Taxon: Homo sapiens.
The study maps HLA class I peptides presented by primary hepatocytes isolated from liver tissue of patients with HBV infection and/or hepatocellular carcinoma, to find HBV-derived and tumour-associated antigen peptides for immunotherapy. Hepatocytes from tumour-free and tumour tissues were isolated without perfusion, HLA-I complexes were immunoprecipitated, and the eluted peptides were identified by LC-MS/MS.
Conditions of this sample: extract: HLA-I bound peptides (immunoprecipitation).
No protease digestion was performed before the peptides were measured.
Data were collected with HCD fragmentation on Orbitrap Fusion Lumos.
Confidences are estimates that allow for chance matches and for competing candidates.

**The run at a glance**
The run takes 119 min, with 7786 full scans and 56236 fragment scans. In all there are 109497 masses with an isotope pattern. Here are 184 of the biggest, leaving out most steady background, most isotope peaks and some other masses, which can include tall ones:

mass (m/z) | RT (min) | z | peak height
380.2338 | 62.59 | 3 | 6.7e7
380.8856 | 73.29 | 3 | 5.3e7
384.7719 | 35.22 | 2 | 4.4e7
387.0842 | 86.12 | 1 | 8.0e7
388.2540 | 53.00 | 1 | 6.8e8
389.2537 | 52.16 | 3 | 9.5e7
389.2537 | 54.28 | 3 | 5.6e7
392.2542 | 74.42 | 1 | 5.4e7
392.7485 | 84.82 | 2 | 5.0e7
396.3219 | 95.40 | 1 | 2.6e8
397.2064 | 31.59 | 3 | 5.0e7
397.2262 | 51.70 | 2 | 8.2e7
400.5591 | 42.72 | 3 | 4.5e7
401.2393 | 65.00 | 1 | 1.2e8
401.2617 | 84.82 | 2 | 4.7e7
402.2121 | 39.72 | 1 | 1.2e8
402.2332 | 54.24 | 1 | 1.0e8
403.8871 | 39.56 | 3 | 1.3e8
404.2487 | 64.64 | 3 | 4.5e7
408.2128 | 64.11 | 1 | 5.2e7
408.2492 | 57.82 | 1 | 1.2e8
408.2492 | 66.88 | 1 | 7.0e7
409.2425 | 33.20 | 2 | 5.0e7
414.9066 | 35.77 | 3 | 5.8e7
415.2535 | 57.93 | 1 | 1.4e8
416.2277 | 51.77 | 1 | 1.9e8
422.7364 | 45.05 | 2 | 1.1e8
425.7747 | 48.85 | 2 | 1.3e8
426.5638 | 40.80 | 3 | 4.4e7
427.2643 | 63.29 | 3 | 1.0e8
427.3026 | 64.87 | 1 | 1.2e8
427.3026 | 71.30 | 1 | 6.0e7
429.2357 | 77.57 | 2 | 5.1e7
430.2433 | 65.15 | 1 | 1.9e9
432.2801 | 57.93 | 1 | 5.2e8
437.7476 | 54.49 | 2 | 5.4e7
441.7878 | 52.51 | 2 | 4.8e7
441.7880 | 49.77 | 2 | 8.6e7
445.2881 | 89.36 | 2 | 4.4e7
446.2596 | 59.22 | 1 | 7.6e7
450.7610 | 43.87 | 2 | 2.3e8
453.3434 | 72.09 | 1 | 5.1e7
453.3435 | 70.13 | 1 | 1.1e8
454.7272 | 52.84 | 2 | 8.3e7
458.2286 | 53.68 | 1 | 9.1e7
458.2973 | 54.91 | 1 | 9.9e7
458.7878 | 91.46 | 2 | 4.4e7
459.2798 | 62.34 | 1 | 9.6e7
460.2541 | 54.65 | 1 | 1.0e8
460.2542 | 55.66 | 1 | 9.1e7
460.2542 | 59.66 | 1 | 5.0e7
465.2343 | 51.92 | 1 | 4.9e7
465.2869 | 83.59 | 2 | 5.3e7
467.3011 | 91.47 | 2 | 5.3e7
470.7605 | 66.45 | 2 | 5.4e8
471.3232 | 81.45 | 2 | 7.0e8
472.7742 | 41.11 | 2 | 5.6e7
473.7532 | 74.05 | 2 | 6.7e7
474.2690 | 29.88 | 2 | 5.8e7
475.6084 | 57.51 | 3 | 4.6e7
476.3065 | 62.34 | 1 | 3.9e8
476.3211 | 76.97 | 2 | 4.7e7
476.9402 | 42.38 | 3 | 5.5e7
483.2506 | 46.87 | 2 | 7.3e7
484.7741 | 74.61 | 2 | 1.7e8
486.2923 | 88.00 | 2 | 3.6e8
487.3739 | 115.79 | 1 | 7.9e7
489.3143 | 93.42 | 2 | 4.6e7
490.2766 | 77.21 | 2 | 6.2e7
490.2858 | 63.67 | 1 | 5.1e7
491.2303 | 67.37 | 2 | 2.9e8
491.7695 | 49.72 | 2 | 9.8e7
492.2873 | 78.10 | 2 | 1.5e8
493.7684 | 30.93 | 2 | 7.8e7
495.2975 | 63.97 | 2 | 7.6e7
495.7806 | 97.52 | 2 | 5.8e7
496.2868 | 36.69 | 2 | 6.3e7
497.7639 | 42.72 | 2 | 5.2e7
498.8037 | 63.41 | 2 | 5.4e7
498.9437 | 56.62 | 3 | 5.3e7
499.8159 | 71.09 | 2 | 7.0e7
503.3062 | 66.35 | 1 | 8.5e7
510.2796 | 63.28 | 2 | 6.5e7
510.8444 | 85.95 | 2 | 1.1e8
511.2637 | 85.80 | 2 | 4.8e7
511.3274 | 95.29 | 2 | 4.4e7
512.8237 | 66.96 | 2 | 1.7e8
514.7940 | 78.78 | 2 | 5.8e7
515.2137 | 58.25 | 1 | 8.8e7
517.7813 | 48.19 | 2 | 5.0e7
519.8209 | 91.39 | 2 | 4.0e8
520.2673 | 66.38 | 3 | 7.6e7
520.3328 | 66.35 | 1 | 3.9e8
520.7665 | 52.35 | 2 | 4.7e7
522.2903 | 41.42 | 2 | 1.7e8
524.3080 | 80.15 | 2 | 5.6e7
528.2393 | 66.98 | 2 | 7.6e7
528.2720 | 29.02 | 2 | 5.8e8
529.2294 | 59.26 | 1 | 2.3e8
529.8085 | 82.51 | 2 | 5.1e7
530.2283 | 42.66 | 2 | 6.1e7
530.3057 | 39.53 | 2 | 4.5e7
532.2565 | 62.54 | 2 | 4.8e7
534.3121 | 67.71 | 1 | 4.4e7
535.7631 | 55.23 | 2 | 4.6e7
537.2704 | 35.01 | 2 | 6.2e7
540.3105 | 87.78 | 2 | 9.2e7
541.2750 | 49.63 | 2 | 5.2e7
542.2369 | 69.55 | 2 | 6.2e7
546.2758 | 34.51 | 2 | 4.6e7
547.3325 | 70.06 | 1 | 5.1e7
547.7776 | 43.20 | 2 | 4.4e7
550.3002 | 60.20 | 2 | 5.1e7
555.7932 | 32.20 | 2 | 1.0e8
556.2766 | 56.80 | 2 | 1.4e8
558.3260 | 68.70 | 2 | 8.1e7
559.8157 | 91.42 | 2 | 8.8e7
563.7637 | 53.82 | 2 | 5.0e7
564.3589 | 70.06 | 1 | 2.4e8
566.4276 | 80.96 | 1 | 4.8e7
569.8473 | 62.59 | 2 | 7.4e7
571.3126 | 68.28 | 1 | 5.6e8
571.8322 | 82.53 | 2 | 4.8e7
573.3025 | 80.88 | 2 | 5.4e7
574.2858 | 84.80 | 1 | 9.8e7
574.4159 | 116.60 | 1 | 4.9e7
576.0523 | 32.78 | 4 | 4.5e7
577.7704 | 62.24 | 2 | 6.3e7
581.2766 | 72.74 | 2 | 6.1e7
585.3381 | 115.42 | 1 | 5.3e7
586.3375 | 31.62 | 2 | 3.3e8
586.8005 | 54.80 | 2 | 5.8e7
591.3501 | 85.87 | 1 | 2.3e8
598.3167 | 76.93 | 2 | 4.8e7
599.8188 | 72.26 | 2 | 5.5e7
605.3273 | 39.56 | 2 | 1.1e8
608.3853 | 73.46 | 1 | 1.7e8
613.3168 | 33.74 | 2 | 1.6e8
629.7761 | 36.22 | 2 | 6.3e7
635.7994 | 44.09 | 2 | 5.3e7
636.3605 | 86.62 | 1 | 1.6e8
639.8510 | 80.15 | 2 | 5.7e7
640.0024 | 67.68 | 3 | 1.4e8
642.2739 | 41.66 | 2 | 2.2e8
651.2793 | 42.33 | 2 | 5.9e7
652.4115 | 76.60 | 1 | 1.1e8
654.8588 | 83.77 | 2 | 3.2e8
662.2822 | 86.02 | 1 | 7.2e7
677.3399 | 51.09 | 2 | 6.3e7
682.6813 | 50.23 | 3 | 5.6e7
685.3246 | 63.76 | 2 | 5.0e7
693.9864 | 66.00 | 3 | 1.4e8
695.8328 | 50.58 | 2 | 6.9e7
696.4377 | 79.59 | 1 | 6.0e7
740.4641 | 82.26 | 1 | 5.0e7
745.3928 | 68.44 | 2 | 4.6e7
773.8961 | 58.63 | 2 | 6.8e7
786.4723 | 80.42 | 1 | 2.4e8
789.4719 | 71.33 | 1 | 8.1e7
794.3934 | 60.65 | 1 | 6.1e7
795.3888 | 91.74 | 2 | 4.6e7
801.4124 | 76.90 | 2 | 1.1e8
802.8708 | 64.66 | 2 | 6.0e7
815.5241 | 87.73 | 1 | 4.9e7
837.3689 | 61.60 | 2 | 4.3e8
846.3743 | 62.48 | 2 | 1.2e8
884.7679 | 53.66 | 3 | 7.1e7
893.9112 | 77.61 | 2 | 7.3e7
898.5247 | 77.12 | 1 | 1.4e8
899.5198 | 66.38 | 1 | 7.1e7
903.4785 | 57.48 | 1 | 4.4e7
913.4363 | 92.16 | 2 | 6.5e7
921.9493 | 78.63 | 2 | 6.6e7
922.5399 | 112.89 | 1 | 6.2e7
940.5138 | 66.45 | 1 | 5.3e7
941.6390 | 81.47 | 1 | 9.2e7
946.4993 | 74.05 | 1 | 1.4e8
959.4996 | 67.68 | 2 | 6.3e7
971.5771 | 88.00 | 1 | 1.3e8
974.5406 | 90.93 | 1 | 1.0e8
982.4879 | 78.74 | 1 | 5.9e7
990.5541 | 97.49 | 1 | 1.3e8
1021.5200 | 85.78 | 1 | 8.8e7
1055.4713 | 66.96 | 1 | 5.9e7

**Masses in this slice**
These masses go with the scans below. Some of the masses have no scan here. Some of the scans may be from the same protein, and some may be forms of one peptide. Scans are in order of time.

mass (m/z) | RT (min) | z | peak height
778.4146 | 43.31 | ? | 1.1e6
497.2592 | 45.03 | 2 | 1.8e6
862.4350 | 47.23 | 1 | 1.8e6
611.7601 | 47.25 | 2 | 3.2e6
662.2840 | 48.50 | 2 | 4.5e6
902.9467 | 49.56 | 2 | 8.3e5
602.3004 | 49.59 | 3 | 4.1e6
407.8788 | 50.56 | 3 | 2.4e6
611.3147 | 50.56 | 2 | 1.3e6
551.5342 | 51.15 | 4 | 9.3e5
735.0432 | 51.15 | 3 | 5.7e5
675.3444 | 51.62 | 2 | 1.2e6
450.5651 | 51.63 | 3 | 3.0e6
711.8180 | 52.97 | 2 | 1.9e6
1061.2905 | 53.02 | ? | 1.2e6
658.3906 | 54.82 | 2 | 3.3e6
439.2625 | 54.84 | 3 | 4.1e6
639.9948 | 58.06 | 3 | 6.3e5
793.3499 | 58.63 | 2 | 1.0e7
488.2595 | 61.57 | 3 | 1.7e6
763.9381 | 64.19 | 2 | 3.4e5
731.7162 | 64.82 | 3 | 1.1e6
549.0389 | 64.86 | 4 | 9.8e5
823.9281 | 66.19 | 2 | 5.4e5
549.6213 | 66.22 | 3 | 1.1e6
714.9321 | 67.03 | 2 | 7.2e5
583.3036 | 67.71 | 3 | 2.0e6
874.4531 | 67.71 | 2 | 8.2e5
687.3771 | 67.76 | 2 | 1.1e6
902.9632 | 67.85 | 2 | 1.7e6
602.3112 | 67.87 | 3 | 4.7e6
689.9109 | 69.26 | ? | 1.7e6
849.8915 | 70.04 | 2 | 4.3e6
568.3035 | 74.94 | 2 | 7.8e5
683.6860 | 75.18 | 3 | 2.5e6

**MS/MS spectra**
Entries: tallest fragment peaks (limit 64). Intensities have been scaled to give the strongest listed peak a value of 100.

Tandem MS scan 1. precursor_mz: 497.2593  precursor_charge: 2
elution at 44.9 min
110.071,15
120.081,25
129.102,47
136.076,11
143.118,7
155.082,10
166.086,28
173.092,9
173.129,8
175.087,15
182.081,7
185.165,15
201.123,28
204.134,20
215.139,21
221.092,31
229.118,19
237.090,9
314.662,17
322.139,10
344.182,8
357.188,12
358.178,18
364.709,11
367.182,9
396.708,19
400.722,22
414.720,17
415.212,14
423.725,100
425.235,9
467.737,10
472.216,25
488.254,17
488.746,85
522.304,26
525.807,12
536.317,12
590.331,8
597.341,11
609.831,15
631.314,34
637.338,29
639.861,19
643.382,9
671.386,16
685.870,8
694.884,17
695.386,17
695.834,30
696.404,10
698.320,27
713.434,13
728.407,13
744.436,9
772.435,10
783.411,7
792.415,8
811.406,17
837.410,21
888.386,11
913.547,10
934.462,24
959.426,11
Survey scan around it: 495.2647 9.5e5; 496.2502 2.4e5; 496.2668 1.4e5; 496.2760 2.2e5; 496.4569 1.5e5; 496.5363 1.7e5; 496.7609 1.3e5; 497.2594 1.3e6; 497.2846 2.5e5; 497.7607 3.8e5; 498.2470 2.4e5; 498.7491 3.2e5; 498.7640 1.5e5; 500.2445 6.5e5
Top hit: RAEDRSIF
Confidence: 99%
From: Carbamoyl-phosphate synthase [ammonia], mitochondrial (CPS1, P31327)
Explained peaks:
ion	m/z
y1	166.086
y4	522.304
y7	837.410
b3	357.188
b4	472.216
b5++	314.662
b6++	358.178
b7++	414.720
b6-NH3	698.320
b7-NH3	811.406
precursor-H2O++	488.254
precursor-NH3++	488.746
imm(F)	120.081

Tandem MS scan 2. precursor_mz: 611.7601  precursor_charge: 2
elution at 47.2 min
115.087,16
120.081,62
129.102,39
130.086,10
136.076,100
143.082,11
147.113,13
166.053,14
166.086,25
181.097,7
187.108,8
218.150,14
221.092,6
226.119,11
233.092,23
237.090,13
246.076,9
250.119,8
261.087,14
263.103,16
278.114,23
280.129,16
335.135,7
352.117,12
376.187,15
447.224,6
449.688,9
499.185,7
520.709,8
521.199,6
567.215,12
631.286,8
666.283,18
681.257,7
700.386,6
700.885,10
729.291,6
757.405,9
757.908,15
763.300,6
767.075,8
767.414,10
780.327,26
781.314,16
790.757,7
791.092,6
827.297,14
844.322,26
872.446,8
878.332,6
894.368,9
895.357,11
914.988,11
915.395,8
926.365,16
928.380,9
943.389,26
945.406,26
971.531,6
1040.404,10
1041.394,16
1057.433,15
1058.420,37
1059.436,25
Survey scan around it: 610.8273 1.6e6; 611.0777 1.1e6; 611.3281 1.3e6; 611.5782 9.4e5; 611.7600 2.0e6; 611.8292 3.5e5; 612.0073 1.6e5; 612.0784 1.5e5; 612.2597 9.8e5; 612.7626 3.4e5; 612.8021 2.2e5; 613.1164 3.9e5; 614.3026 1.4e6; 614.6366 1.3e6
Top hit: YNGQEHDVNF
Confidence: 99%
From: Carbamoyl-phosphate synthase [ammonia], mitochondrial (CPS1, P31327)
Explained peaks:
ion	m/z
y1	166.086
y2	280.129
y5	631.286
y8	945.406
b2	278.114
b3	335.135
b6	729.291
b7	844.322
b8	943.389
b9	1057.433
y2-NH3	263.103
y8-NH3	928.380
b2-NH3	261.087
b7-NH3	827.297
b8-NH3	926.365
b9-NH3	1040.404
b9-NH3++	520.709
a2	250.119
a8	915.395
imm(F)	120.081
imm(Y)	136.076

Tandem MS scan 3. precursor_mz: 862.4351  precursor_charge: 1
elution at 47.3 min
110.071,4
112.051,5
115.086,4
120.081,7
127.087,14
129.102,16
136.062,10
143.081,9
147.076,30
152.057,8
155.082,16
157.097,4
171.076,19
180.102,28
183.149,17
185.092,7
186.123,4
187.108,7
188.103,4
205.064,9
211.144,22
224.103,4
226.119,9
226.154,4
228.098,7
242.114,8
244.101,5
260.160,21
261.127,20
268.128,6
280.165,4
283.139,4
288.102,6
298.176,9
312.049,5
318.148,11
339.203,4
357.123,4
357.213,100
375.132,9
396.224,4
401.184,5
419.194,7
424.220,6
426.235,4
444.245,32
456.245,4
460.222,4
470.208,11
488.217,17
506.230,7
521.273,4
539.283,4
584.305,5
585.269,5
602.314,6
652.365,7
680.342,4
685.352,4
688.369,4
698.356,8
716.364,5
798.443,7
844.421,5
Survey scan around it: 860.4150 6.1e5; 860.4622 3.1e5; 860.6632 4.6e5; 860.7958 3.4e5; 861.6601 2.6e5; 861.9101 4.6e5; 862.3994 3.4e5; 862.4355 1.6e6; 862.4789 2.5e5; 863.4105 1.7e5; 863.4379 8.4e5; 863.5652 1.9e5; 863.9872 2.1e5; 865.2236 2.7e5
Top hit: IM[Oxidation]GTSPLQ
Confidence: 99%
From: Carbamoyl-phosphate synthase [ammonia], mitochondrial (CPS1, P31327)
Explained peaks:
ion	m/z
y1	147.076
y2	260.160
y3	357.213
y4	444.245
y6	602.314
b2	261.127
b3	318.148
b4	419.194
b5	506.230
b7	716.364
y3-H2O	339.203
y4-H2O	426.235
y6-H2O	584.305
y7-CH4SO	685.352
b4-H2O	401.184
b5-H2O	488.217
b6-CH4SO	539.283
b6-H2O	585.269
b7-CH4SO	652.365
b7-H2O	698.356
a7	688.369
precursor-H2O	844.421
internal SP-CO	157.097
internal PL-CO	183.149
internal SP	185.092
internal M[Oxidation]G	205.064
internal PL	211.144
internal SPL-H2O	280.165
internal SPL	298.176

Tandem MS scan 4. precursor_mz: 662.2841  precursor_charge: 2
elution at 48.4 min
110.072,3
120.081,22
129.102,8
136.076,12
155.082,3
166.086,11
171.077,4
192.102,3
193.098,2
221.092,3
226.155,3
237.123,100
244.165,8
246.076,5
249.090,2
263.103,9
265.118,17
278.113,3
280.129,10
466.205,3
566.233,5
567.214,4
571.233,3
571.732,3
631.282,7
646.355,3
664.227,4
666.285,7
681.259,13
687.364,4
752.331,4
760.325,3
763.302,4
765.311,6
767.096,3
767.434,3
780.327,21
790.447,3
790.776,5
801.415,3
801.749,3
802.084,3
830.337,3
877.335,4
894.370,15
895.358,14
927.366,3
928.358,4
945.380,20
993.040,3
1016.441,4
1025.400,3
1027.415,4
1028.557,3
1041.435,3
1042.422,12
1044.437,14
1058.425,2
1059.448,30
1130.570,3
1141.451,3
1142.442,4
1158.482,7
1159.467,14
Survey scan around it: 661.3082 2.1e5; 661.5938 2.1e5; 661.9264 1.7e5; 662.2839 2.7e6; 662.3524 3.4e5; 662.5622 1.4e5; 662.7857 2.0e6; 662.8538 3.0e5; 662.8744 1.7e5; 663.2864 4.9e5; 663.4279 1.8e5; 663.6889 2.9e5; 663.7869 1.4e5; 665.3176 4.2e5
Relative to scan 2, this peptide measures about 101.05 Da heavier. The peaks in common include that scan's y1, y2 and y5. Shifted by that mass: scan 2's b6 to 830.337 (b7 here), b8 to 1044.437 (b9 here), b9 to 1158.482 (b10 here).
Top hit: TYNGQEHDVNF
Confidence: 99%
From: Carbamoyl-phosphate synthase [ammonia], mitochondrial (CPS1, P31327)
Explained peaks:
ion	m/z
y1	166.086
y2	280.129
y5	631.282
y6	760.325
y9	1059.448
b2	265.118
b7	830.337
b9	1044.437
b10	1158.482
y2-NH3	263.103
y9-H2O	1041.435
y9-NH3	1042.422
b8-H2O	927.366
b9-NH3	1027.415
b10-NH3	1141.451
b10-NH3++	571.233
a2	237.123
a9	1016.441
internal YN	278.113
internal HDVN	466.205
imm(H)	110.072
imm(F)	120.081
imm(Y)	136.076
b10-NH3++ M+1	571.732

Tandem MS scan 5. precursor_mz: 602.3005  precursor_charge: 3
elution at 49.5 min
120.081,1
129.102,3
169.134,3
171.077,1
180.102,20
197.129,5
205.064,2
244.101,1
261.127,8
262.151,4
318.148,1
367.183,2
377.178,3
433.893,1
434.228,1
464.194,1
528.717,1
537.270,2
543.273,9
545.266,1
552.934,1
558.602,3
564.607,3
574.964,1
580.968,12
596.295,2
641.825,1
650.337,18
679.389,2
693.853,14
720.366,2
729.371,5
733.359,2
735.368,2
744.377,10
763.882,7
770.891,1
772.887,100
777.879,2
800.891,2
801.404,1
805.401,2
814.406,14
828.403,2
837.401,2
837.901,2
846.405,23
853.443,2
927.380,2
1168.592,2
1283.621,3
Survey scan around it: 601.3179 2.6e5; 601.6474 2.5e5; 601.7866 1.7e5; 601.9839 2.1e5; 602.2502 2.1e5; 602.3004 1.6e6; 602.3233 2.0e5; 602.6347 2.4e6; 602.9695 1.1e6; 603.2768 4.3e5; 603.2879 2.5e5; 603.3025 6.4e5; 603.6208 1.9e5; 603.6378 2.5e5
Top hit: IM[Oxidation]GTSPLQIDRAEDRS
Confidence: 99%
From: Carbamoyl-phosphate synthase [ammonia], mitochondrial (CPS1, P31327)
Explained peaks:
ion	m/z
y2	262.151
y3	377.178
y6	733.359
y6++	367.183
y9++	545.266
y12++	693.853
y13++	744.377
y14++	772.887
y15++	846.405
y15+++	564.607
b2	261.127
b3	318.148
b12++	650.337
y13-H2O++	735.368
y14-H2O++	763.882
y15-CH4SO++	814.406
y15-H2O++	837.401
b2-CH4SO	197.129
b12-NH3++	641.825
precursor-CH4SO+++	580.968
precursor-H2O+++	596.295
internal M[Oxidation]G	205.064
y15-H2O++ M+1	837.901

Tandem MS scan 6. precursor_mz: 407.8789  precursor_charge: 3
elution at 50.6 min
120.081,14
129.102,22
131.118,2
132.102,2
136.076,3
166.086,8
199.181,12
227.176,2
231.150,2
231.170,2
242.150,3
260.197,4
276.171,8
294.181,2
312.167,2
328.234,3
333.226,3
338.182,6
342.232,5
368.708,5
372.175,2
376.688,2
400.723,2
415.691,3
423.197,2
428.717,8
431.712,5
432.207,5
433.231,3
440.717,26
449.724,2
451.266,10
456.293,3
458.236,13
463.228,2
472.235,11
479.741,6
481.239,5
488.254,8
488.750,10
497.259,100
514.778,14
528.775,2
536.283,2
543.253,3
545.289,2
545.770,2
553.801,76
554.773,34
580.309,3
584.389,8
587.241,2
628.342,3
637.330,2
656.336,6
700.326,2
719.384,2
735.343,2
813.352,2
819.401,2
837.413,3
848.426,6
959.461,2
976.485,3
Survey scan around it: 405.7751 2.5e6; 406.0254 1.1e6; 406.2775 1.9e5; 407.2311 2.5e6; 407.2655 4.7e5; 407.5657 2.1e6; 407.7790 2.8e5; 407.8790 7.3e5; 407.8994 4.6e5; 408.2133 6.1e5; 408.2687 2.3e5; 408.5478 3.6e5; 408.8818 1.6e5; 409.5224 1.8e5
Against scan 1, this peptide measures about 228.11 Da heavier. Recurring here: scan 1's y1 and y7. Moved by the same mass, divided by the ion's charge: that scan's b4 to 700.326 (b6 here), b5++ to 428.717 (b7++ here), b6++ to 472.235 (b8++ here), b7++ to 528.775 (b9++ here).
Top hit: IDRAEDRSIF
Confidence: 99%
From: Carbamoyl-phosphate synthase [ammonia], mitochondrial (CPS1, P31327)
Explained peaks:
ion	m/z
y1	166.086
y5	637.330
y7	837.413
y8++	497.259
y9++	554.773
b6	700.326
b7++	428.717
b8++	472.235
b9++	528.775
y7-H2O	819.401
y8-NH3	976.485
y8-H2O++	488.254
y8-NH3++	488.750
y9-H2O++	545.770
b8-H2O++	463.228
imm(F)	120.081

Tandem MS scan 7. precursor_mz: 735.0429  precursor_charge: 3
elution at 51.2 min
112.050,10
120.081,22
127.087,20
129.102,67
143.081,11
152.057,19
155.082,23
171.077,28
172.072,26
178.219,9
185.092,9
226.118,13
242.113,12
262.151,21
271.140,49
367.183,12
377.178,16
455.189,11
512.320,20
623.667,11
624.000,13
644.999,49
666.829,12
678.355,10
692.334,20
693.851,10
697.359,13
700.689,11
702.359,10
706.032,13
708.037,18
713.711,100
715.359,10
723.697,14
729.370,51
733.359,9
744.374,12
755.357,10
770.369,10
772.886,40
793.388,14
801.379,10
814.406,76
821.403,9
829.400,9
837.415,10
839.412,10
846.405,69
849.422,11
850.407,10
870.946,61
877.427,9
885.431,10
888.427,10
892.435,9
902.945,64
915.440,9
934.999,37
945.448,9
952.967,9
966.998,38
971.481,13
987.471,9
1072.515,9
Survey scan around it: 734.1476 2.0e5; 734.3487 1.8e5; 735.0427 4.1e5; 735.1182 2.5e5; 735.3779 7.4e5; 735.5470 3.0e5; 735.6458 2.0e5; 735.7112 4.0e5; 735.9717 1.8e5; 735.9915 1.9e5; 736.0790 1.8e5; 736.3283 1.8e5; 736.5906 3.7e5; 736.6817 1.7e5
Against scan 5, the neutral mass is about 398.23 Da heavier. Recurring here: that scan's y2, y3, y6, y6++, y12++, y13++, y14++ and y15++.
Top hit: NGVKIM[Oxidation]GTSPLQIDRAEDRS
Confidence: 99%
From: Carbamoyl-phosphate synthase [ammonia], mitochondrial (CPS1, P31327)
Explained peaks:
ion	m/z
y2	262.151
y3	377.178
y6	733.359
y6++	367.183
y12++	693.851
y13++	744.374
y14++	772.886
y15++	846.405
y16++	902.945
y17++	966.998
y17+++	644.999
b2	172.072
b3	271.140
b5	512.320
b18++	971.481
y15-CH4SO++	814.406
y16-CH4SO++	870.946
y17-CH4SO++	934.999
precursor-CH4SO+++	713.711
precursor-NH3+++	729.370

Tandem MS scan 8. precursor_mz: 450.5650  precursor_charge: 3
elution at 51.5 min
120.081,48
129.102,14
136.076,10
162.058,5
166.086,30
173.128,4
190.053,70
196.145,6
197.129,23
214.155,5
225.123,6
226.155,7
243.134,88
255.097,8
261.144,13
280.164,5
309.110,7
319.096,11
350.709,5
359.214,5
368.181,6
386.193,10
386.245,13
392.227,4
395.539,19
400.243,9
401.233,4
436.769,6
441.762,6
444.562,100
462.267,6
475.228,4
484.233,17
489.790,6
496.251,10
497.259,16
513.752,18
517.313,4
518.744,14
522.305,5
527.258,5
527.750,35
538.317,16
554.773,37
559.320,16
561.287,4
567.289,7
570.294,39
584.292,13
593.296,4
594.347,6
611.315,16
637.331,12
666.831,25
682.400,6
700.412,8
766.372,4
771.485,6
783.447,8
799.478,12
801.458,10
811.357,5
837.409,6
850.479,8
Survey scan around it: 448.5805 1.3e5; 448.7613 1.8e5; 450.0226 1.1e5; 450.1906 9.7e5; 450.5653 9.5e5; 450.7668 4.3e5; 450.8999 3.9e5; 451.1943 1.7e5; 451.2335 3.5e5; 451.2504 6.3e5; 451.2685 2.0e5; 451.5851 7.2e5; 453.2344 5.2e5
Against scan 6, the neutral mass is about 128.06 Da heavier. The peaks in common include scan 6's y1, y5, y7, y8++ and y9++.
Top hit: QIDRAEDRSIF
Confidence: 99%
From: Carbamoyl-phosphate synthase [ammonia], mitochondrial (CPS1, P31327)
Explained peaks:
ion	m/z
y1	166.086
y4	522.305
y5	637.331
y6	766.372
y7	837.409
y8++	497.259
y9++	554.773
y10++	611.315
b2-NH3	225.123
b4-NH3	496.251
b5-NH3	567.289
b7-NH3	811.357
b8-NH3++	484.233
b9-H2O++	527.258
b9-NH3++	527.750
b10-NH3++	584.292
a2	214.155
precursor-H2O+++	444.562
imm(F)	120.081

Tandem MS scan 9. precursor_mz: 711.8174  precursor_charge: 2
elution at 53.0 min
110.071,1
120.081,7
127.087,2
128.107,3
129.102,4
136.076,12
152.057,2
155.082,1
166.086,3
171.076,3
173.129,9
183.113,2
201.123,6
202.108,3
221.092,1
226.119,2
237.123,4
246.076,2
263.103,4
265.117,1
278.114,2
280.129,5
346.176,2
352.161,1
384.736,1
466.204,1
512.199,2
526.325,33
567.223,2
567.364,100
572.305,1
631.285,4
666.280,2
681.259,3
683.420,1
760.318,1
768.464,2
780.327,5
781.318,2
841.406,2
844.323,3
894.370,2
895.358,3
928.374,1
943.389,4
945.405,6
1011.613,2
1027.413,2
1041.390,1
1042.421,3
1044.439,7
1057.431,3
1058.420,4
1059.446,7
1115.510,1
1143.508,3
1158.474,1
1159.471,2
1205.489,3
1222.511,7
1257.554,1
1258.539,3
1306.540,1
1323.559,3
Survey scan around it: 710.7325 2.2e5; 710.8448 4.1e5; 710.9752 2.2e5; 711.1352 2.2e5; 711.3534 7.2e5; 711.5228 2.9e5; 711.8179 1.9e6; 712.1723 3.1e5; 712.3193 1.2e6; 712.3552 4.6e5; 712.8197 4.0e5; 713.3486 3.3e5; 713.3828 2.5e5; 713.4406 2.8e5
Relative to scan 4, the neutral mass is about 99.07 Da heavier. Recurring here: scan 4's y1, y2, y5 and y9. Moved by the same mass: that scan's b9 to 1143.508 (b10 here), b10 to 1257.554 (b11 here).
Top hit: VTYNGQEHDVNF
Confidence: 99%
From: Carbamoyl-phosphate synthase [ammonia], mitochondrial (CPS1, P31327)
Explained peaks:
ion	m/z
y1	166.086
y2	280.129
y5	631.285
y8	945.405
y9	1059.446
y10	1222.511
y11	1323.559
b2	201.123
b9	1044.439
b10	1143.508
b11	1257.554
y2-NH3	263.103
y8-NH3	928.374
y9-NH3	1042.421
y10-NH3	1205.489
y11-NH3	1306.540
b2-H2O	183.113
b3-H2O	346.176
b9-NH3	1027.413
a2	173.129
a10	1115.510
internal HDV	352.161
internal HDVN	466.204
imm(H)	110.071
imm(F)	120.081
imm(Y)	136.076

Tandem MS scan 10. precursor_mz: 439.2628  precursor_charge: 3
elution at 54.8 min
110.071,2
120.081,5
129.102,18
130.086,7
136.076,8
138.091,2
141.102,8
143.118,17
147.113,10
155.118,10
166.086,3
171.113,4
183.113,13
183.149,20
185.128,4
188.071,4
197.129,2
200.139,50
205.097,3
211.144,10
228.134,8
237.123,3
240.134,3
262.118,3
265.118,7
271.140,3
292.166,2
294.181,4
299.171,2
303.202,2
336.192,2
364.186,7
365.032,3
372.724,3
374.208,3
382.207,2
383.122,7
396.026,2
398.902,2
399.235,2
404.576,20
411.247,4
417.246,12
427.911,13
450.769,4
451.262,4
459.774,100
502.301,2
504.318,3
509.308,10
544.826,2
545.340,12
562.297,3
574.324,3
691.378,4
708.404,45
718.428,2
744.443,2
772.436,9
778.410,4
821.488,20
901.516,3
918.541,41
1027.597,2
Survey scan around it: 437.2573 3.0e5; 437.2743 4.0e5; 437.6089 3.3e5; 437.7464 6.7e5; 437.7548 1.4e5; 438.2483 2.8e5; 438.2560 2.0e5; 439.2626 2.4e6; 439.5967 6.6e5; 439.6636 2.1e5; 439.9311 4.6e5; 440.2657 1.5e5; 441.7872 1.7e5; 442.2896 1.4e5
Top hit: NLAVPLYKNGVK
Confidence: 99%
From: Carbamoyl-phosphate synthase [ammonia], mitochondrial (CPS1, P31327)
Explained peaks:
ion	m/z
y1	147.113
y3	303.202
y4	417.246
y5	545.340
y6	708.404
y7	821.488
y7++	411.247
y8	918.541
y8++	459.774
y9++	509.308
y10++	544.826
b2	228.134
b3	299.171
y1-H2O	129.102
y1-NH3	130.086
y4-H2O	399.235
y6-NH3	691.378
y8-NH3	901.516
y8-NH3++	451.262
a2	200.139
internal AV-CO	143.118
internal AV	171.113
internal PL-CO	183.149
internal LA	185.128
internal VP	197.129
internal PL	211.144
internal NGV	271.140
internal YK	292.166
internal PLY	374.208
internal PLYK	502.301
imm(Y)	136.076

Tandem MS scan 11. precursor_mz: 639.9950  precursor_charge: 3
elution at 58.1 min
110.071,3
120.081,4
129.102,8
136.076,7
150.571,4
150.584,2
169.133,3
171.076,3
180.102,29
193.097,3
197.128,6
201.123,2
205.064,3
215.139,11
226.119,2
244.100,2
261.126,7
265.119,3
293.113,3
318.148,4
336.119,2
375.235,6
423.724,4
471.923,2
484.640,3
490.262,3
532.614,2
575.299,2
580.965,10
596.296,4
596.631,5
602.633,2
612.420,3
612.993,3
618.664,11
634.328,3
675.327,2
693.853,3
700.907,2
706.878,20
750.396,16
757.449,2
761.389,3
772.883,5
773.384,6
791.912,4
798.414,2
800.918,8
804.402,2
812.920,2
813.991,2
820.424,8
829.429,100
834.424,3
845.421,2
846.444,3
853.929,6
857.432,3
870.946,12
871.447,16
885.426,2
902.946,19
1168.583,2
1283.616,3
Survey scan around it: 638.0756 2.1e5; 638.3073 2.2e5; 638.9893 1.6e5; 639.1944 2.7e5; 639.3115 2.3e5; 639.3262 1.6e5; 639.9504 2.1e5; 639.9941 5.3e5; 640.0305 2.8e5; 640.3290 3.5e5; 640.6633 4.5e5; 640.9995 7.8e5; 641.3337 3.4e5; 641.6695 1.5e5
Relative to scan 5, this peptide measures about 113.08 Da heavier. Shared peaks include scan 5's b2 and b3. Moved by the same mass, divided by the ion's charge: scan 5's y2 to 375.235 (y3 here), y3 to 490.262 (y4 here), y6 to 846.444 (y7 here), y6++ to 423.724 (y7++ here), y12++ to 750.396 (y13++ here).
Top hit: IM[Oxidation]GTSPLQIDRAEDRSI
Confidence: 99%
From: Carbamoyl-phosphate synthase [ammonia], mitochondrial (CPS1, P31327)
Explained peaks:
ion	m/z
y3	375.235
y4	490.262
y7	846.444
y7++	423.724
y12++	706.878
y13++	750.396
y14++	800.918
y15++	829.429
y16++	902.946
b2	261.126
b3	318.148
y2-H2O	201.123
y14-H2O++	791.912
y15-H2O++	820.424
y16-CH4SO++	870.946
b2-CH4SO	197.128
b16-NH3++	885.426
precursor-CH4SO+++	618.664
internal M[Oxidation]G	205.064
y16-CH4SO++ M+1	871.447

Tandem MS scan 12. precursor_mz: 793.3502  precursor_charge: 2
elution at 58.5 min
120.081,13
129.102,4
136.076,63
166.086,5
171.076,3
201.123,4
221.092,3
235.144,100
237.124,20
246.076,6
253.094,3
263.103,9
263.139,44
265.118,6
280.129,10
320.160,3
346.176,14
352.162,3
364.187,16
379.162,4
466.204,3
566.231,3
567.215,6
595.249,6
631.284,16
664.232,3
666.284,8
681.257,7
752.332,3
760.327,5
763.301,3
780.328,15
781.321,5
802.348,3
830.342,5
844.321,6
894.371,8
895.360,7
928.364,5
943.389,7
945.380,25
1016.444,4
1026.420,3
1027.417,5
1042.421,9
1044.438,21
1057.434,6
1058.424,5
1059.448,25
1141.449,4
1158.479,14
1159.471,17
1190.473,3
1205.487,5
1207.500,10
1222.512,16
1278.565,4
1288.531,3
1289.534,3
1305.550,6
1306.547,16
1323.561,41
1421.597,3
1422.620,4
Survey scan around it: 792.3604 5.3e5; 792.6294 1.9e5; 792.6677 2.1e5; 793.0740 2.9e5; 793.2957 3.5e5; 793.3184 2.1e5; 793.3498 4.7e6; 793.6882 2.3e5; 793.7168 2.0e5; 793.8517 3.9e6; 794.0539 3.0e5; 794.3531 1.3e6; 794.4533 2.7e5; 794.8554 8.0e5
Against scan 9, the neutral mass is about 163.07 Da heavier. The peaks in common include scan 9's y1, y2, y5, y9, y10 and y11. Moved by the same mass: scan 9's b2 to 364.187 (b3 here), b9 to 1207.500 (b10 here).
Top hit: YVTYNGQEHDVNF
Confidence: 99%
From: Carbamoyl-phosphate synthase [ammonia], mitochondrial (CPS1, P31327)
Explained peaks:
ion	m/z
y1	166.086
y2	280.129
y5	631.284
y6	760.327
y9	1059.448
y10	1222.512
y11	1323.561
y12	1422.620
b2	263.139
b3	364.187
b10	1207.500
y2-NH3	263.103
y9-NH3	1042.421
y10-NH3	1205.487
y11-H2O	1305.550
b3-H2O	346.176
b10-NH3	1190.473
b10-H2O++	595.249
b11-NH3	1289.534
a2	235.144
internal VT	201.123
internal TY-CO	237.124
internal HD	253.094
internal TY	265.118
internal HDV	352.162
internal TYN	379.162
internal HDVN	466.204
imm(F)	120.081
imm(Y)	136.076

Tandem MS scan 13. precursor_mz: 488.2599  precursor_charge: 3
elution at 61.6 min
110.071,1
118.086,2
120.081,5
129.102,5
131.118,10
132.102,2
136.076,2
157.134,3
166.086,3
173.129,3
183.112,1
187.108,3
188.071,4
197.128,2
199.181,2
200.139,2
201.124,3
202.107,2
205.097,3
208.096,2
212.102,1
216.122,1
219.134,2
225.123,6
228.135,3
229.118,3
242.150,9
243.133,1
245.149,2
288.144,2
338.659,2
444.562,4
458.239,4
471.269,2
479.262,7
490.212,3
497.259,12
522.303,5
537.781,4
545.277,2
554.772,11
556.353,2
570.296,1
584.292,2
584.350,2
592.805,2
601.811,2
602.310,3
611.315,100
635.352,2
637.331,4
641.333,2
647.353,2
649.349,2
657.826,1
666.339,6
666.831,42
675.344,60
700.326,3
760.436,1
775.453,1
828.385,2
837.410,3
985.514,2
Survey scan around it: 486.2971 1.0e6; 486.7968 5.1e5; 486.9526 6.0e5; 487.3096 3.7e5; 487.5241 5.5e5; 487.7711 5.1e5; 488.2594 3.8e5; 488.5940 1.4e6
Against scan 8, the neutral mass is about 113.08 Da heavier. The peaks in common include that scan's y1, y4, y5, y7, y8++, y9++ and y10++.
Top hit: LQIDRAEDRSIF
Confidence: 99%
From: Carbamoyl-phosphate synthase [ammonia], mitochondrial (CPS1, P31327)
Explained peaks:
ion	m/z
y1	166.086
y4	522.303
y5	637.331
y7	837.410
y8++	497.259
y9++	554.772
y10++	611.315
y11++	675.344
b2	242.150
b10++	592.805
b11++	649.349
y10-H2O++	602.310
y11-H2O++	666.339
y11-NH3++	666.831
b2-NH3	225.123
b10-NH3++	584.292
internal SI-CO	173.129
internal SI-H2O	183.112
internal SI	201.124
internal ID	229.118
imm(F)	120.081

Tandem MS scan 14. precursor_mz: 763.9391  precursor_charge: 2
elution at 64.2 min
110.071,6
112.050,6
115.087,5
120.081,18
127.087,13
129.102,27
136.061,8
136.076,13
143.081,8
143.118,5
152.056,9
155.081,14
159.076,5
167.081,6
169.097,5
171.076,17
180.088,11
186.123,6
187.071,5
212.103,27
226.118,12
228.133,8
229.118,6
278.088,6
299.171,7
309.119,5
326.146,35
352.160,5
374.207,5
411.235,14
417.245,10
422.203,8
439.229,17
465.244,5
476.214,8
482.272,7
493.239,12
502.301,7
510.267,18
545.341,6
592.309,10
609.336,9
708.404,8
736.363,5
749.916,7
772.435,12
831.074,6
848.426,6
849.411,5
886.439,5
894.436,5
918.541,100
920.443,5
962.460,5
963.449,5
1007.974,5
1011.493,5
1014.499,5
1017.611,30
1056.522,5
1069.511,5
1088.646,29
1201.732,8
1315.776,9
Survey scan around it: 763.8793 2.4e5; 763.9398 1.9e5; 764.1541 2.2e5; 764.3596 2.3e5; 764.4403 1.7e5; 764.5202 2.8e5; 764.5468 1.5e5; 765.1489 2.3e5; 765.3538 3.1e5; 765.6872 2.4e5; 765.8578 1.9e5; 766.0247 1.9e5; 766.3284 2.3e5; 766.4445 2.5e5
Compared with scan 10, this peptide measures about 211.10 Da heavier. Recurring here: that scan's y4, y5, y6 and y8. Moved by the same mass: that scan's b2 to 439.229 (b4 here), b3 to 510.267 (b5 here).
Top hit: PNNLAVPLYKNGVK
Confidence: 98%
From: Carbamoyl-phosphate synthase [ammonia], mitochondrial (CPS1, P31327)
Explained peaks:
ion	m/z
y4	417.245
y5	545.341
y6	708.404
y8	918.541
y9	1017.611
y10	1088.646
y11	1201.732
y12	1315.776
b2	212.103
b3	326.146
b4	439.229
b5	510.267
b6	609.336
y1-H2O	129.102
b3-NH3	309.119
b4-NH3	422.203
b5-NH3	493.239
b6-NH3	592.309
a4	411.235
a5	482.272
internal NL	228.133
internal NLA	299.171
internal PLY	374.207
internal PLYK	502.301
imm(Y)	136.076

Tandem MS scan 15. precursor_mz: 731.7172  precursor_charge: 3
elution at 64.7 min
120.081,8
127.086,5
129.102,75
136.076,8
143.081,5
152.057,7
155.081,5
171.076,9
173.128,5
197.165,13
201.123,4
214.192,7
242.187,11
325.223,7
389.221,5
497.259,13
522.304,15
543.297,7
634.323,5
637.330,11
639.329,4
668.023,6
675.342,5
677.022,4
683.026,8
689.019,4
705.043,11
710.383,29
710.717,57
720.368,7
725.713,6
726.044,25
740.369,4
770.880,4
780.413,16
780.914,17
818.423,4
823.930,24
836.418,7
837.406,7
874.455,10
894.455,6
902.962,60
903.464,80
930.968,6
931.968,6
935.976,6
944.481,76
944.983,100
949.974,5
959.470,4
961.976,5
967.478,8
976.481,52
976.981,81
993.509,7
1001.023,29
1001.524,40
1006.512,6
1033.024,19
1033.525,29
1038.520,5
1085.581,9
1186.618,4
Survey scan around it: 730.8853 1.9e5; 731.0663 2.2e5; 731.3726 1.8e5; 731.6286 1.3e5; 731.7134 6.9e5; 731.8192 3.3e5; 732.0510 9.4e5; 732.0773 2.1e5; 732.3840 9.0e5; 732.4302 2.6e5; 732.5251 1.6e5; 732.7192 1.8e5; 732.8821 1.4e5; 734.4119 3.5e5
Relative to scan 13, the neutral mass is about 730.37 Da heavier. Recurring here: scan 13's y4, y5, y7, y8++ and y11++. Shifted by that mass, divided by the ion's charge: that scan's y10++ to 976.481 (y17++ here).
Top hit: KIM[Oxidation]GTSPLQIDRAEDRSIF
Confidence: 99%
From: Carbamoyl-phosphate synthase [ammonia], mitochondrial (CPS1, P31327)
Explained peaks:
ion	m/z
y4	522.304
y5	637.330
y7	837.406
y8	993.509
y8++	497.259
y11++	675.342
y13++	780.413
y14++	823.930
y15++	874.455
y16++	902.962
y17++	976.481
y18++	1033.024
y18+++	689.019
b2	242.187
b3	389.221
b6	634.323
b10++	543.297
b15++	836.418
y16-NH3++	894.455
y17-CH4SO++	944.481
y17-H2O++	967.478
y18-CH4SO++	1001.023
b3-CH4SO	325.223
a2	214.192
precursor-CH4SO+++	710.383
precursor-H2O+++	725.713
precursor-NH3+++	726.044
imm(F)	120.081
precursor-CH4SO+++ M+1	710.717
y13++ M+1	780.914
y16++ M+1	903.464
y17-CH4SO++ M+1	944.983
y17++ M+1	976.981
y18-CH4SO++ M+1	1001.524
y18++ M+1	1033.525

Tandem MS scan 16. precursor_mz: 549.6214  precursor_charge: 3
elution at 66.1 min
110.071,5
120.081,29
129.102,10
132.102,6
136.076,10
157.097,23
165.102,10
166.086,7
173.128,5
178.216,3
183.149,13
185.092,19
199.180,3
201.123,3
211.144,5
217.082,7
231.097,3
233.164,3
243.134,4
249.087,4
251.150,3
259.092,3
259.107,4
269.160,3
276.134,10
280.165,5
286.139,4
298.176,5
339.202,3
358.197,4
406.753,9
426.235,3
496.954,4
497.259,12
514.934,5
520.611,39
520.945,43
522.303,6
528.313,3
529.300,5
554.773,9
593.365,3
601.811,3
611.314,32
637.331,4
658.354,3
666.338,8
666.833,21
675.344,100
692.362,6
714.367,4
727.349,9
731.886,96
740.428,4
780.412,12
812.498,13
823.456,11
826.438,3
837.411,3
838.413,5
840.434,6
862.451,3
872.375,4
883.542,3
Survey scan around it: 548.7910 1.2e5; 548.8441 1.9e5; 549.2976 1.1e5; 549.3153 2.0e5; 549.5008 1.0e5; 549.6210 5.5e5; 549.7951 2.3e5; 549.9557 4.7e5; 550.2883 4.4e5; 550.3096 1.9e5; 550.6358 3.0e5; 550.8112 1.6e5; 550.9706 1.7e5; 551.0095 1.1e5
Relative to scan 13, this peptide measures about 184.08 Da heavier. Recurring here: scan 13's y1, y4, y5, y7, y8++, y9++, y10++ and y11++. Moved by the same mass: scan 13's b2 to 426.235 (b4 here).
Top hit: SPLQIDRAEDRSIF
Confidence: 99%
From: Carbamoyl-phosphate synthase [ammonia], mitochondrial (CPS1, P31327)
Explained peaks:
ion	m/z
y1	166.086
y4	522.303
y5	637.331
y7	837.411
y8++	497.259
y9++	554.773
y10++	611.314
y11++	675.344
y12++	731.886
y13++	780.412
y13+++	520.611
b2	185.092
b3	298.176
b4	426.235
y11-H2O++	666.338
y11-NH3++	666.833
b3-H2O	280.165
a2	157.097
internal SI-CO	173.128
internal PL-CO	183.149
internal SI	201.123
internal PL	211.144
internal PLQ	339.202
imm(F)	120.081
y13+++ M+1	520.945

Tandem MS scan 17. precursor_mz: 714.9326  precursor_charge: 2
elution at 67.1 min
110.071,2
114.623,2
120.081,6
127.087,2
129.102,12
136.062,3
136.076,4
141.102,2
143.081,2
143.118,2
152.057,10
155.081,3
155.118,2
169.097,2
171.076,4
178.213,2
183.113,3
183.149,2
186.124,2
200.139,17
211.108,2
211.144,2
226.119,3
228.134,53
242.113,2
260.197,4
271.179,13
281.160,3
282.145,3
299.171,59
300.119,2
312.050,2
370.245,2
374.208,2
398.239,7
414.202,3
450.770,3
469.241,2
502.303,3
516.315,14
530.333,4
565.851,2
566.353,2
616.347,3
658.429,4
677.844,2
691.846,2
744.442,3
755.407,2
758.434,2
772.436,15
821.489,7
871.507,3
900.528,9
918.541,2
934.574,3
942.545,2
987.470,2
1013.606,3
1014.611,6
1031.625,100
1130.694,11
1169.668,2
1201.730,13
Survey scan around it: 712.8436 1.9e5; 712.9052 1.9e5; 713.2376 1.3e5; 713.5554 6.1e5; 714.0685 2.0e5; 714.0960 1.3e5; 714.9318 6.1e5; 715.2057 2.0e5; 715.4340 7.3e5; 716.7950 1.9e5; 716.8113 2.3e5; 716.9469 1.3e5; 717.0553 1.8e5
Compared with scan 10, this peptide measures about 113.08 Da heavier. The peaks in common include scan 10's b2 and b3. Moved by the same mass: that scan's y1 to 260.197 (y2 here), y4 to 530.333 (y5 here), y5 to 658.429 (y6 here), y6 to 821.489 (y7 here), y7 to 934.574 (y8 here).
Top hit: NLAVPLYKNGVKI
Confidence: 99%
From: Carbamoyl-phosphate synthase [ammonia], mitochondrial (CPS1, P31327)
Explained peaks:
ion	m/z
y2	260.197
y5	530.333
y6	658.429
y7	821.489
y8	934.574
y9	1031.625
y9++	516.315
y10	1130.694
y10++	565.851
y11	1201.730
b2	228.134
b3	299.171
b4	398.239
b11	1169.668
b2-NH3	211.108
b3-H2O	281.160
b3-NH3	282.145
a2	200.139
a3	271.179
a4	370.245
internal PL-CO	183.149
internal PL	211.144
internal PLY	374.208
internal PLYK	502.303
internal PLYKN	616.347
imm(Y)	136.076
y10++ M+1	566.353

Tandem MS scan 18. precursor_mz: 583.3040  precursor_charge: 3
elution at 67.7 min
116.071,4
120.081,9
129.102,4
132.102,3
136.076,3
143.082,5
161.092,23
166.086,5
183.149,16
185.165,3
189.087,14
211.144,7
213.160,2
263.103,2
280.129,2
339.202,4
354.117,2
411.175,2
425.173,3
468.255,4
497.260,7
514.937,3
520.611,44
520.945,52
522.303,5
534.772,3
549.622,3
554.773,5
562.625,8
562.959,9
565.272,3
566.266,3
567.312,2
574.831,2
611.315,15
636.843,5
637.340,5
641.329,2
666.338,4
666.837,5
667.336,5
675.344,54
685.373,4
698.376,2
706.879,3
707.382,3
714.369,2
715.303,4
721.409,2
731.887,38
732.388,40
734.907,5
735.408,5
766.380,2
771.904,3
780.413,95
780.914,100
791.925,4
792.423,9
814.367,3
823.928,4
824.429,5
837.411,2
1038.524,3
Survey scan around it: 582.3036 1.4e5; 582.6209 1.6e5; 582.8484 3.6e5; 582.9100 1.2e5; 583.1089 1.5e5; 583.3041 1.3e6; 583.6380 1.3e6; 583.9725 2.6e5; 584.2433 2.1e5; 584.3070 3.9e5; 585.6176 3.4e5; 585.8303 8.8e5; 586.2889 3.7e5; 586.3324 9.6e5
Relative to scan 16, the neutral mass is about 101.05 Da heavier. The peaks in common include that scan's y7, y8++, y9++, y10++, y11++, y12++, y13++ and y13+++.
Top hit: TSPLQIDRAEDRSIF
Confidence: 99%
From: Carbamoyl-phosphate synthase [ammonia], mitochondrial (CPS1, P31327)
Explained peaks:
ion	m/z
y1	166.086
y4	522.303
y6	766.380
y7	837.411
y8++	497.260
y9++	554.773
y10++	611.315
y11++	675.344
y12++	731.887
y13++	780.413
y13+++	520.611
y14++	823.928
y14+++	549.622
b2	189.087
y11-H2O++	666.338
y11-NH3++	666.837
y13-NH3++	771.904
a2	161.092
internal PL-CO	183.149
internal PL	211.144
internal PLQ	339.202
internal PLQID	567.312
imm(F)	120.081
y13+++ M+1	520.945
y11-NH3++ M+1	667.336
y12++ M+1	732.388
y13++ M+1	780.914
y14++ M+1	824.429

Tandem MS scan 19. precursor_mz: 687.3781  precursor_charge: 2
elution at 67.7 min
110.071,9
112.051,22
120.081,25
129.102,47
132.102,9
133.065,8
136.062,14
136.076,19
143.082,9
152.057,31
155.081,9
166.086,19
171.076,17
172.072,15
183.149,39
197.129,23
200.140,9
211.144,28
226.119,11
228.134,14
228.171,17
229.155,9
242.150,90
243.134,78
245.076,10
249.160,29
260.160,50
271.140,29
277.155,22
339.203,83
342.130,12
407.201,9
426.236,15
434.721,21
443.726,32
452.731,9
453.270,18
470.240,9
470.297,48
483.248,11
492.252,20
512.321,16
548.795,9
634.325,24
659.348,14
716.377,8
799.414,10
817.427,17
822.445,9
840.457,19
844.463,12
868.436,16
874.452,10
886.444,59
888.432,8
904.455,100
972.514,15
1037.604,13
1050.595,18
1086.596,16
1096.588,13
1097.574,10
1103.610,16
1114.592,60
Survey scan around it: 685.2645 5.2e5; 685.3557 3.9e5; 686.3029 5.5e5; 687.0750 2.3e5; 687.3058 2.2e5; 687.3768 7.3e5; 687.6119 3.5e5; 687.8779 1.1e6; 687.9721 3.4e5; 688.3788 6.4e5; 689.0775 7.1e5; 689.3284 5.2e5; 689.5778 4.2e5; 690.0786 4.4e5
Compared with scan 7, this peptide measures about 829.37 Da lighter. Recurring here: scan 7's b2, b3 and b5.
Top hit: NGVKIM[Oxidation]GTSPLQI
Confidence: 99%
From: Carbamoyl-phosphate synthase [ammonia], mitochondrial (CPS1, P31327)
Explained peaks:
ion	m/z
y1	132.102
y2	260.160
y4	470.297
y10	1103.610
b2	172.072
b3	271.140
b5	512.321
b6	659.348
b7	716.377
b8	817.427
b9	904.455
b9++	452.731
b11	1114.592
y2-H2O	242.150
y2-NH3	243.134
y4-NH3	453.270
y10-NH3	1086.596
b8-H2O	799.414
b9-CH4SO	840.457
b9-H2O	886.444
b9-H2O++	443.726
b10-H2O++	492.252
b11-CH4SO	1050.595
b11-H2O	1096.588
b11-NH3	1097.574
b11-H2O++	548.795
internal PL-CO	183.149
internal PL	211.144
internal VK	228.171
internal PLQ	339.203
internal SPLQ	426.236

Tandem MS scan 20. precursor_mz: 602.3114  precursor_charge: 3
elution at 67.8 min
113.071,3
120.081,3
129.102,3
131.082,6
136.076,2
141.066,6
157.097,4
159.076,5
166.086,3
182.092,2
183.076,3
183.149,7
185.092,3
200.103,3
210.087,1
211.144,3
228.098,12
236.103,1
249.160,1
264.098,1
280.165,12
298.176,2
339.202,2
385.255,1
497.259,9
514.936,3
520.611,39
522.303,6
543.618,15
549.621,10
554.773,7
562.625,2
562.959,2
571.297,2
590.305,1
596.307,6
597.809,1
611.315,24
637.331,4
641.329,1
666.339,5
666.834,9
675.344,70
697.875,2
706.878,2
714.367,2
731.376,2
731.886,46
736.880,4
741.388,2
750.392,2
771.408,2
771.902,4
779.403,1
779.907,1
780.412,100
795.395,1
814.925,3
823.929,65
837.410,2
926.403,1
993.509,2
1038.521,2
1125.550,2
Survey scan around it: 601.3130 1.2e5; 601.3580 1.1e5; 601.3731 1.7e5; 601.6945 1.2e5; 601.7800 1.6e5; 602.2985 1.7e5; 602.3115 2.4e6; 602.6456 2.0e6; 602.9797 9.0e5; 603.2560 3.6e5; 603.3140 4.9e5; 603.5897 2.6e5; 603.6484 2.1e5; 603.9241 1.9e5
Relative to scan 18, the neutral mass is about 57.02 Da heavier. Recurring here: scan 18's y9++, y10++, y11++, y12++, y13++, y13+++, y14++ and y14+++.
Top hit: GTSPLQIDRAEDRSIF
Confidence: 99%
From: Carbamoyl-phosphate synthase [ammonia], mitochondrial (CPS1, P31327)
Explained peaks:
ion	m/z
y1	166.086
y4	522.303
y5	637.331
y7	837.410
y8	993.509
y8++	497.259
y9++	554.773
y10++	611.315
y11++	675.344
y12++	731.886
y13++	780.412
y13+++	520.611
y14++	823.929
y14+++	549.621
b2	159.076
y11-H2O++	666.339
y11-NH3++	666.834
y13-H2O++	771.408
y13-NH3++	771.902
y14-H2O++	814.925
b2-H2O	141.066
b3-H2O	228.098
b8-NH3	795.395
a2	131.082
precursor-H2O+++	596.307
internal SP-CO	157.097
internal PL-CO	183.149
internal SP	185.092
internal PL	211.144
internal SPL-H2O	280.165
internal SPL	298.176
internal PLQ	339.202
imm(F)	120.081

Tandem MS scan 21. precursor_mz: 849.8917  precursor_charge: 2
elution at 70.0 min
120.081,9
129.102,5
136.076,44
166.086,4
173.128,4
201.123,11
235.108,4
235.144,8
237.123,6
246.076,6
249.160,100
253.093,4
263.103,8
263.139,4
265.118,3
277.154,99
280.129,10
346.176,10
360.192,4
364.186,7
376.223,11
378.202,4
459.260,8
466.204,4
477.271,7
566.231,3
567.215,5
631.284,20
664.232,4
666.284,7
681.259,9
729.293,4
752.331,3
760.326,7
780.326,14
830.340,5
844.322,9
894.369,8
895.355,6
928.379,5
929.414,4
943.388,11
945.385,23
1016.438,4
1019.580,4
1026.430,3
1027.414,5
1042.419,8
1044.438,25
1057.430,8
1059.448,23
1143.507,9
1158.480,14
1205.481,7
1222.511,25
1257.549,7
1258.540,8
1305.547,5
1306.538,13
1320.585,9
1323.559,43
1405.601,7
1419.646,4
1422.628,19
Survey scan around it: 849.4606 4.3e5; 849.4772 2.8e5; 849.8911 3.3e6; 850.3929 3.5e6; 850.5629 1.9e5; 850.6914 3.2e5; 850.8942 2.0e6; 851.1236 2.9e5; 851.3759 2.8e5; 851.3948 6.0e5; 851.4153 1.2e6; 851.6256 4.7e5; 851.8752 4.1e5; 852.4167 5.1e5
Relative to scan 12, this peptide measures about 113.08 Da heavier. The peaks in common include scan 12's y1, y2, y5, y6, y9, y10, y11 and y12. Shifted by that mass: that scan's b2 to 376.223 (b3 here), b3 to 477.271 (b4 here), b10 to 1320.585 (b11 here).
Top hit: LYVTYNGQEHDVNF
Confidence: 99%
From: Carbamoyl-phosphate synthase [ammonia], mitochondrial (CPS1, P31327)
Explained peaks:
ion	m/z
y1	166.086
y2	280.129
y5	631.284
y6	760.326
y9	1059.448
y10	1222.511
y11	1323.559
y12	1422.628
b2	277.154
b3	376.223
b4	477.271
b11	1320.585
b12	1419.646
y2-NH3	263.103
y8-NH3	928.379
y9-NH3	1042.419
y10-NH3	1205.481
y11-H2O	1305.547
y11-NH3	1306.538
y12-NH3	1405.601
b4-H2O	459.260
a2	249.160
internal VT-CO	173.128
internal VT	201.123
internal YV-CO	235.144
internal TY-CO	237.123
internal HD	253.093
internal YV	263.139
internal TY	265.118
internal YVT-H2O	346.176
internal YVT	364.186
internal HDVN	466.204
imm(F)	120.081
imm(Y)	136.076

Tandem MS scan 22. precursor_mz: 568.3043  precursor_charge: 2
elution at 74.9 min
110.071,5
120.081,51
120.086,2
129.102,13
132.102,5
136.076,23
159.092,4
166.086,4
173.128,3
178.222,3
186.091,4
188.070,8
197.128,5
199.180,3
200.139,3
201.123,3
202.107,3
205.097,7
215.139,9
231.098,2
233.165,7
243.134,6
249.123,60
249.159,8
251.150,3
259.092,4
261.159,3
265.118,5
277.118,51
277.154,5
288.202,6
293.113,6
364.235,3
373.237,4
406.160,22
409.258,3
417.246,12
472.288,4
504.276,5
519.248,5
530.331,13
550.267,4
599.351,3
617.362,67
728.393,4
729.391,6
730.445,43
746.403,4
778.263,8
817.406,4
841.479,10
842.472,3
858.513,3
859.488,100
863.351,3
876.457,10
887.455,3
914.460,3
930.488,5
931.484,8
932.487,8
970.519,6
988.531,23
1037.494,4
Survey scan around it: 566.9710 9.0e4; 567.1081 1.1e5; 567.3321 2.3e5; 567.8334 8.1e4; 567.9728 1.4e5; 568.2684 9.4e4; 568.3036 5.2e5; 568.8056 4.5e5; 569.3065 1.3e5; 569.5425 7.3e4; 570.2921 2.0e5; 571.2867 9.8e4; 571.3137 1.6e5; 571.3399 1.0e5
Top hit: FEELSLERI
Confidence: 99%
From: Carbamoyl-phosphate synthase [ammonia], mitochondrial (CPS1, P31327)
Explained peaks:
ion	m/z
y1	132.102
y2	288.202
y3	417.246
y4	530.331
y5	617.362
y6	730.445
y7	859.488
y8	988.531
b2	277.118
b3	406.160
b4	519.248
y5-H2O	599.351
y7-H2O	841.479
y8-H2O	970.519
a2	249.123
internal LS-CO	173.128
internal LS	201.123
internal EL-CO	215.139
internal EE-CO	231.098
internal EL	243.134
internal EE	259.092
imm(F)	120.081

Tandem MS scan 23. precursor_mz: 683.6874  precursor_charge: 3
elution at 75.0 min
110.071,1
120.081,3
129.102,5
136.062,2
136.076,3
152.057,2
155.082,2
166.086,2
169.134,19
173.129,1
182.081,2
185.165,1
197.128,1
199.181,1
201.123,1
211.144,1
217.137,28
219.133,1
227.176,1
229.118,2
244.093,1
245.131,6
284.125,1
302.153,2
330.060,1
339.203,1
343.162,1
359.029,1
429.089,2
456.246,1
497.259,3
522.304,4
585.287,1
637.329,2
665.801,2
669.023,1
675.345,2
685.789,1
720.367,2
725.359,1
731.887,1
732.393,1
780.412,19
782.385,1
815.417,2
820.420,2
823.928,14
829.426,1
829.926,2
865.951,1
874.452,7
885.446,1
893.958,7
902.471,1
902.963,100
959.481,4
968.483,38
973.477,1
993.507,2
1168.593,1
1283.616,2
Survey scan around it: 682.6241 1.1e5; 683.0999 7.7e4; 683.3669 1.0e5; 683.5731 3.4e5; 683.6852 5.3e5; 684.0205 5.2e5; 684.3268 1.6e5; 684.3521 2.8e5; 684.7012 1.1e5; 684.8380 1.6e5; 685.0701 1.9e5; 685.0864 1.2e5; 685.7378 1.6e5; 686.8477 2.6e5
Relative to scan 20, the neutral mass is about 244.13 Da heavier. Recurring here: that scan's y4, y5, y8, y8++, y11++, y12++, y13++ and y14++.
Top hit: IMGTSPLQIDRAEDRSIF
Confidence: 99%
From: Carbamoyl-phosphate synthase [ammonia], mitochondrial (CPS1, P31327)
Explained peaks:
ion	m/z
y1	166.086
y4	522.304
y5	637.329
y8	993.507
y8++	497.259
y11++	675.345
y12++	731.887
y13++	780.412
y14++	823.928
y15++	874.452
y16++	902.963
y17++	968.483
b2	245.131
b3	302.153
y14-NH3++	815.417
y16-H2O++	893.958
y17-H2O++	959.481
a2	217.137
internal SI-CO	173.129
internal SI	201.123
internal PL	211.144
internal ID	229.118
internal PLQ	339.203
internal GTSP	343.162
imm(F)	120.081
y12++ M+1	732.393

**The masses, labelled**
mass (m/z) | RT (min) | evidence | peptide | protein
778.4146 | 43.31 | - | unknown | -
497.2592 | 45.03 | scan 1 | RAEDRSIF | CPS1
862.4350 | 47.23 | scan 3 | IM[Oxidation]GTSPLQ | CPS1
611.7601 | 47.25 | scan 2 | YNGQEHDVNF | CPS1
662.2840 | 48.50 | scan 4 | TYNGQEHDVNF | CPS1
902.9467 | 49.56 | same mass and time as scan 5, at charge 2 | IM[Oxidation]GTSPLQIDRAEDRS | CPS1
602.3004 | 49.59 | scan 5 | IM[Oxidation]GTSPLQIDRAEDRS | CPS1
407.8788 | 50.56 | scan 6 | IDRAEDRSIF | CPS1
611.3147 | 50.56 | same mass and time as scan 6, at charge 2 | IDRAEDRSIF | CPS1
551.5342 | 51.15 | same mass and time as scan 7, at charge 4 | NGVKIM[Oxidation]GTSPLQIDRAEDRS | CPS1
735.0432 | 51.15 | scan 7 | NGVKIM[Oxidation]GTSPLQIDRAEDRS | CPS1
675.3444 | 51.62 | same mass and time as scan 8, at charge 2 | QIDRAEDRSIF | CPS1
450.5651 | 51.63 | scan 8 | QIDRAEDRSIF | CPS1
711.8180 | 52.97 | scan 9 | VTYNGQEHDVNF | CPS1
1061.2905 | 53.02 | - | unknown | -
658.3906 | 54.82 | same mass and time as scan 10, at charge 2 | NLAVPLYKNGVK | CPS1
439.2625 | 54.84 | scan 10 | NLAVPLYKNGVK | CPS1
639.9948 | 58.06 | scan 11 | IM[Oxidation]GTSPLQIDRAEDRSI | CPS1
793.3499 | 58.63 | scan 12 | YVTYNGQEHDVNF | CPS1
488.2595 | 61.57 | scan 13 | LQIDRAEDRSIF | CPS1
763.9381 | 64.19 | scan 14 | PNNLAVPLYKNGVK | CPS1
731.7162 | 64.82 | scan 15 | KIM[Oxidation]GTSPLQIDRAEDRSIF | CPS1
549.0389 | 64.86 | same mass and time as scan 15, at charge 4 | KIM[Oxidation]GTSPLQIDRAEDRSIF | CPS1
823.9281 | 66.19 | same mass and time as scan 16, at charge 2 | SPLQIDRAEDRSIF | CPS1
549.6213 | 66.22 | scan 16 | SPLQIDRAEDRSIF | CPS1
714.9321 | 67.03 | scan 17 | NLAVPLYKNGVKI | CPS1
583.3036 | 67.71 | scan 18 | TSPLQIDRAEDRSIF | CPS1
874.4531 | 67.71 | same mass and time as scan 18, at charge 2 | TSPLQIDRAEDRSIF | CPS1
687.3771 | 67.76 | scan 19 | NGVKIM[Oxidation]GTSPLQI | CPS1
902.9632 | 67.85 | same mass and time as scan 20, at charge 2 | GTSPLQIDRAEDRSIF | CPS1
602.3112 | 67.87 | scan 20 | GTSPLQIDRAEDRSIF | CPS1
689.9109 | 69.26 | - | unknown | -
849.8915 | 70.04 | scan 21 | LYVTYNGQEHDVNF | CPS1
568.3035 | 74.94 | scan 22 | FEELSLERI | CPS1
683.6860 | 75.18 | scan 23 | IMGTSPLQIDRAEDRSIF | CPS1

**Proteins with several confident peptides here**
- Scans 1, 2, 3, 4, 5, 6, 7, 8, 9, 10, 11, 12, 13, 14, 15, 16, 17, 18, 19, 20, 21, 22 and 23: 23 peptides of Carbamoyl-phosphate synthase [ammonia], mitochondrial (CPS1, P31327). These scans cover residues 958-971, 1032-1040 and 1061-1092 of its 1500 residues.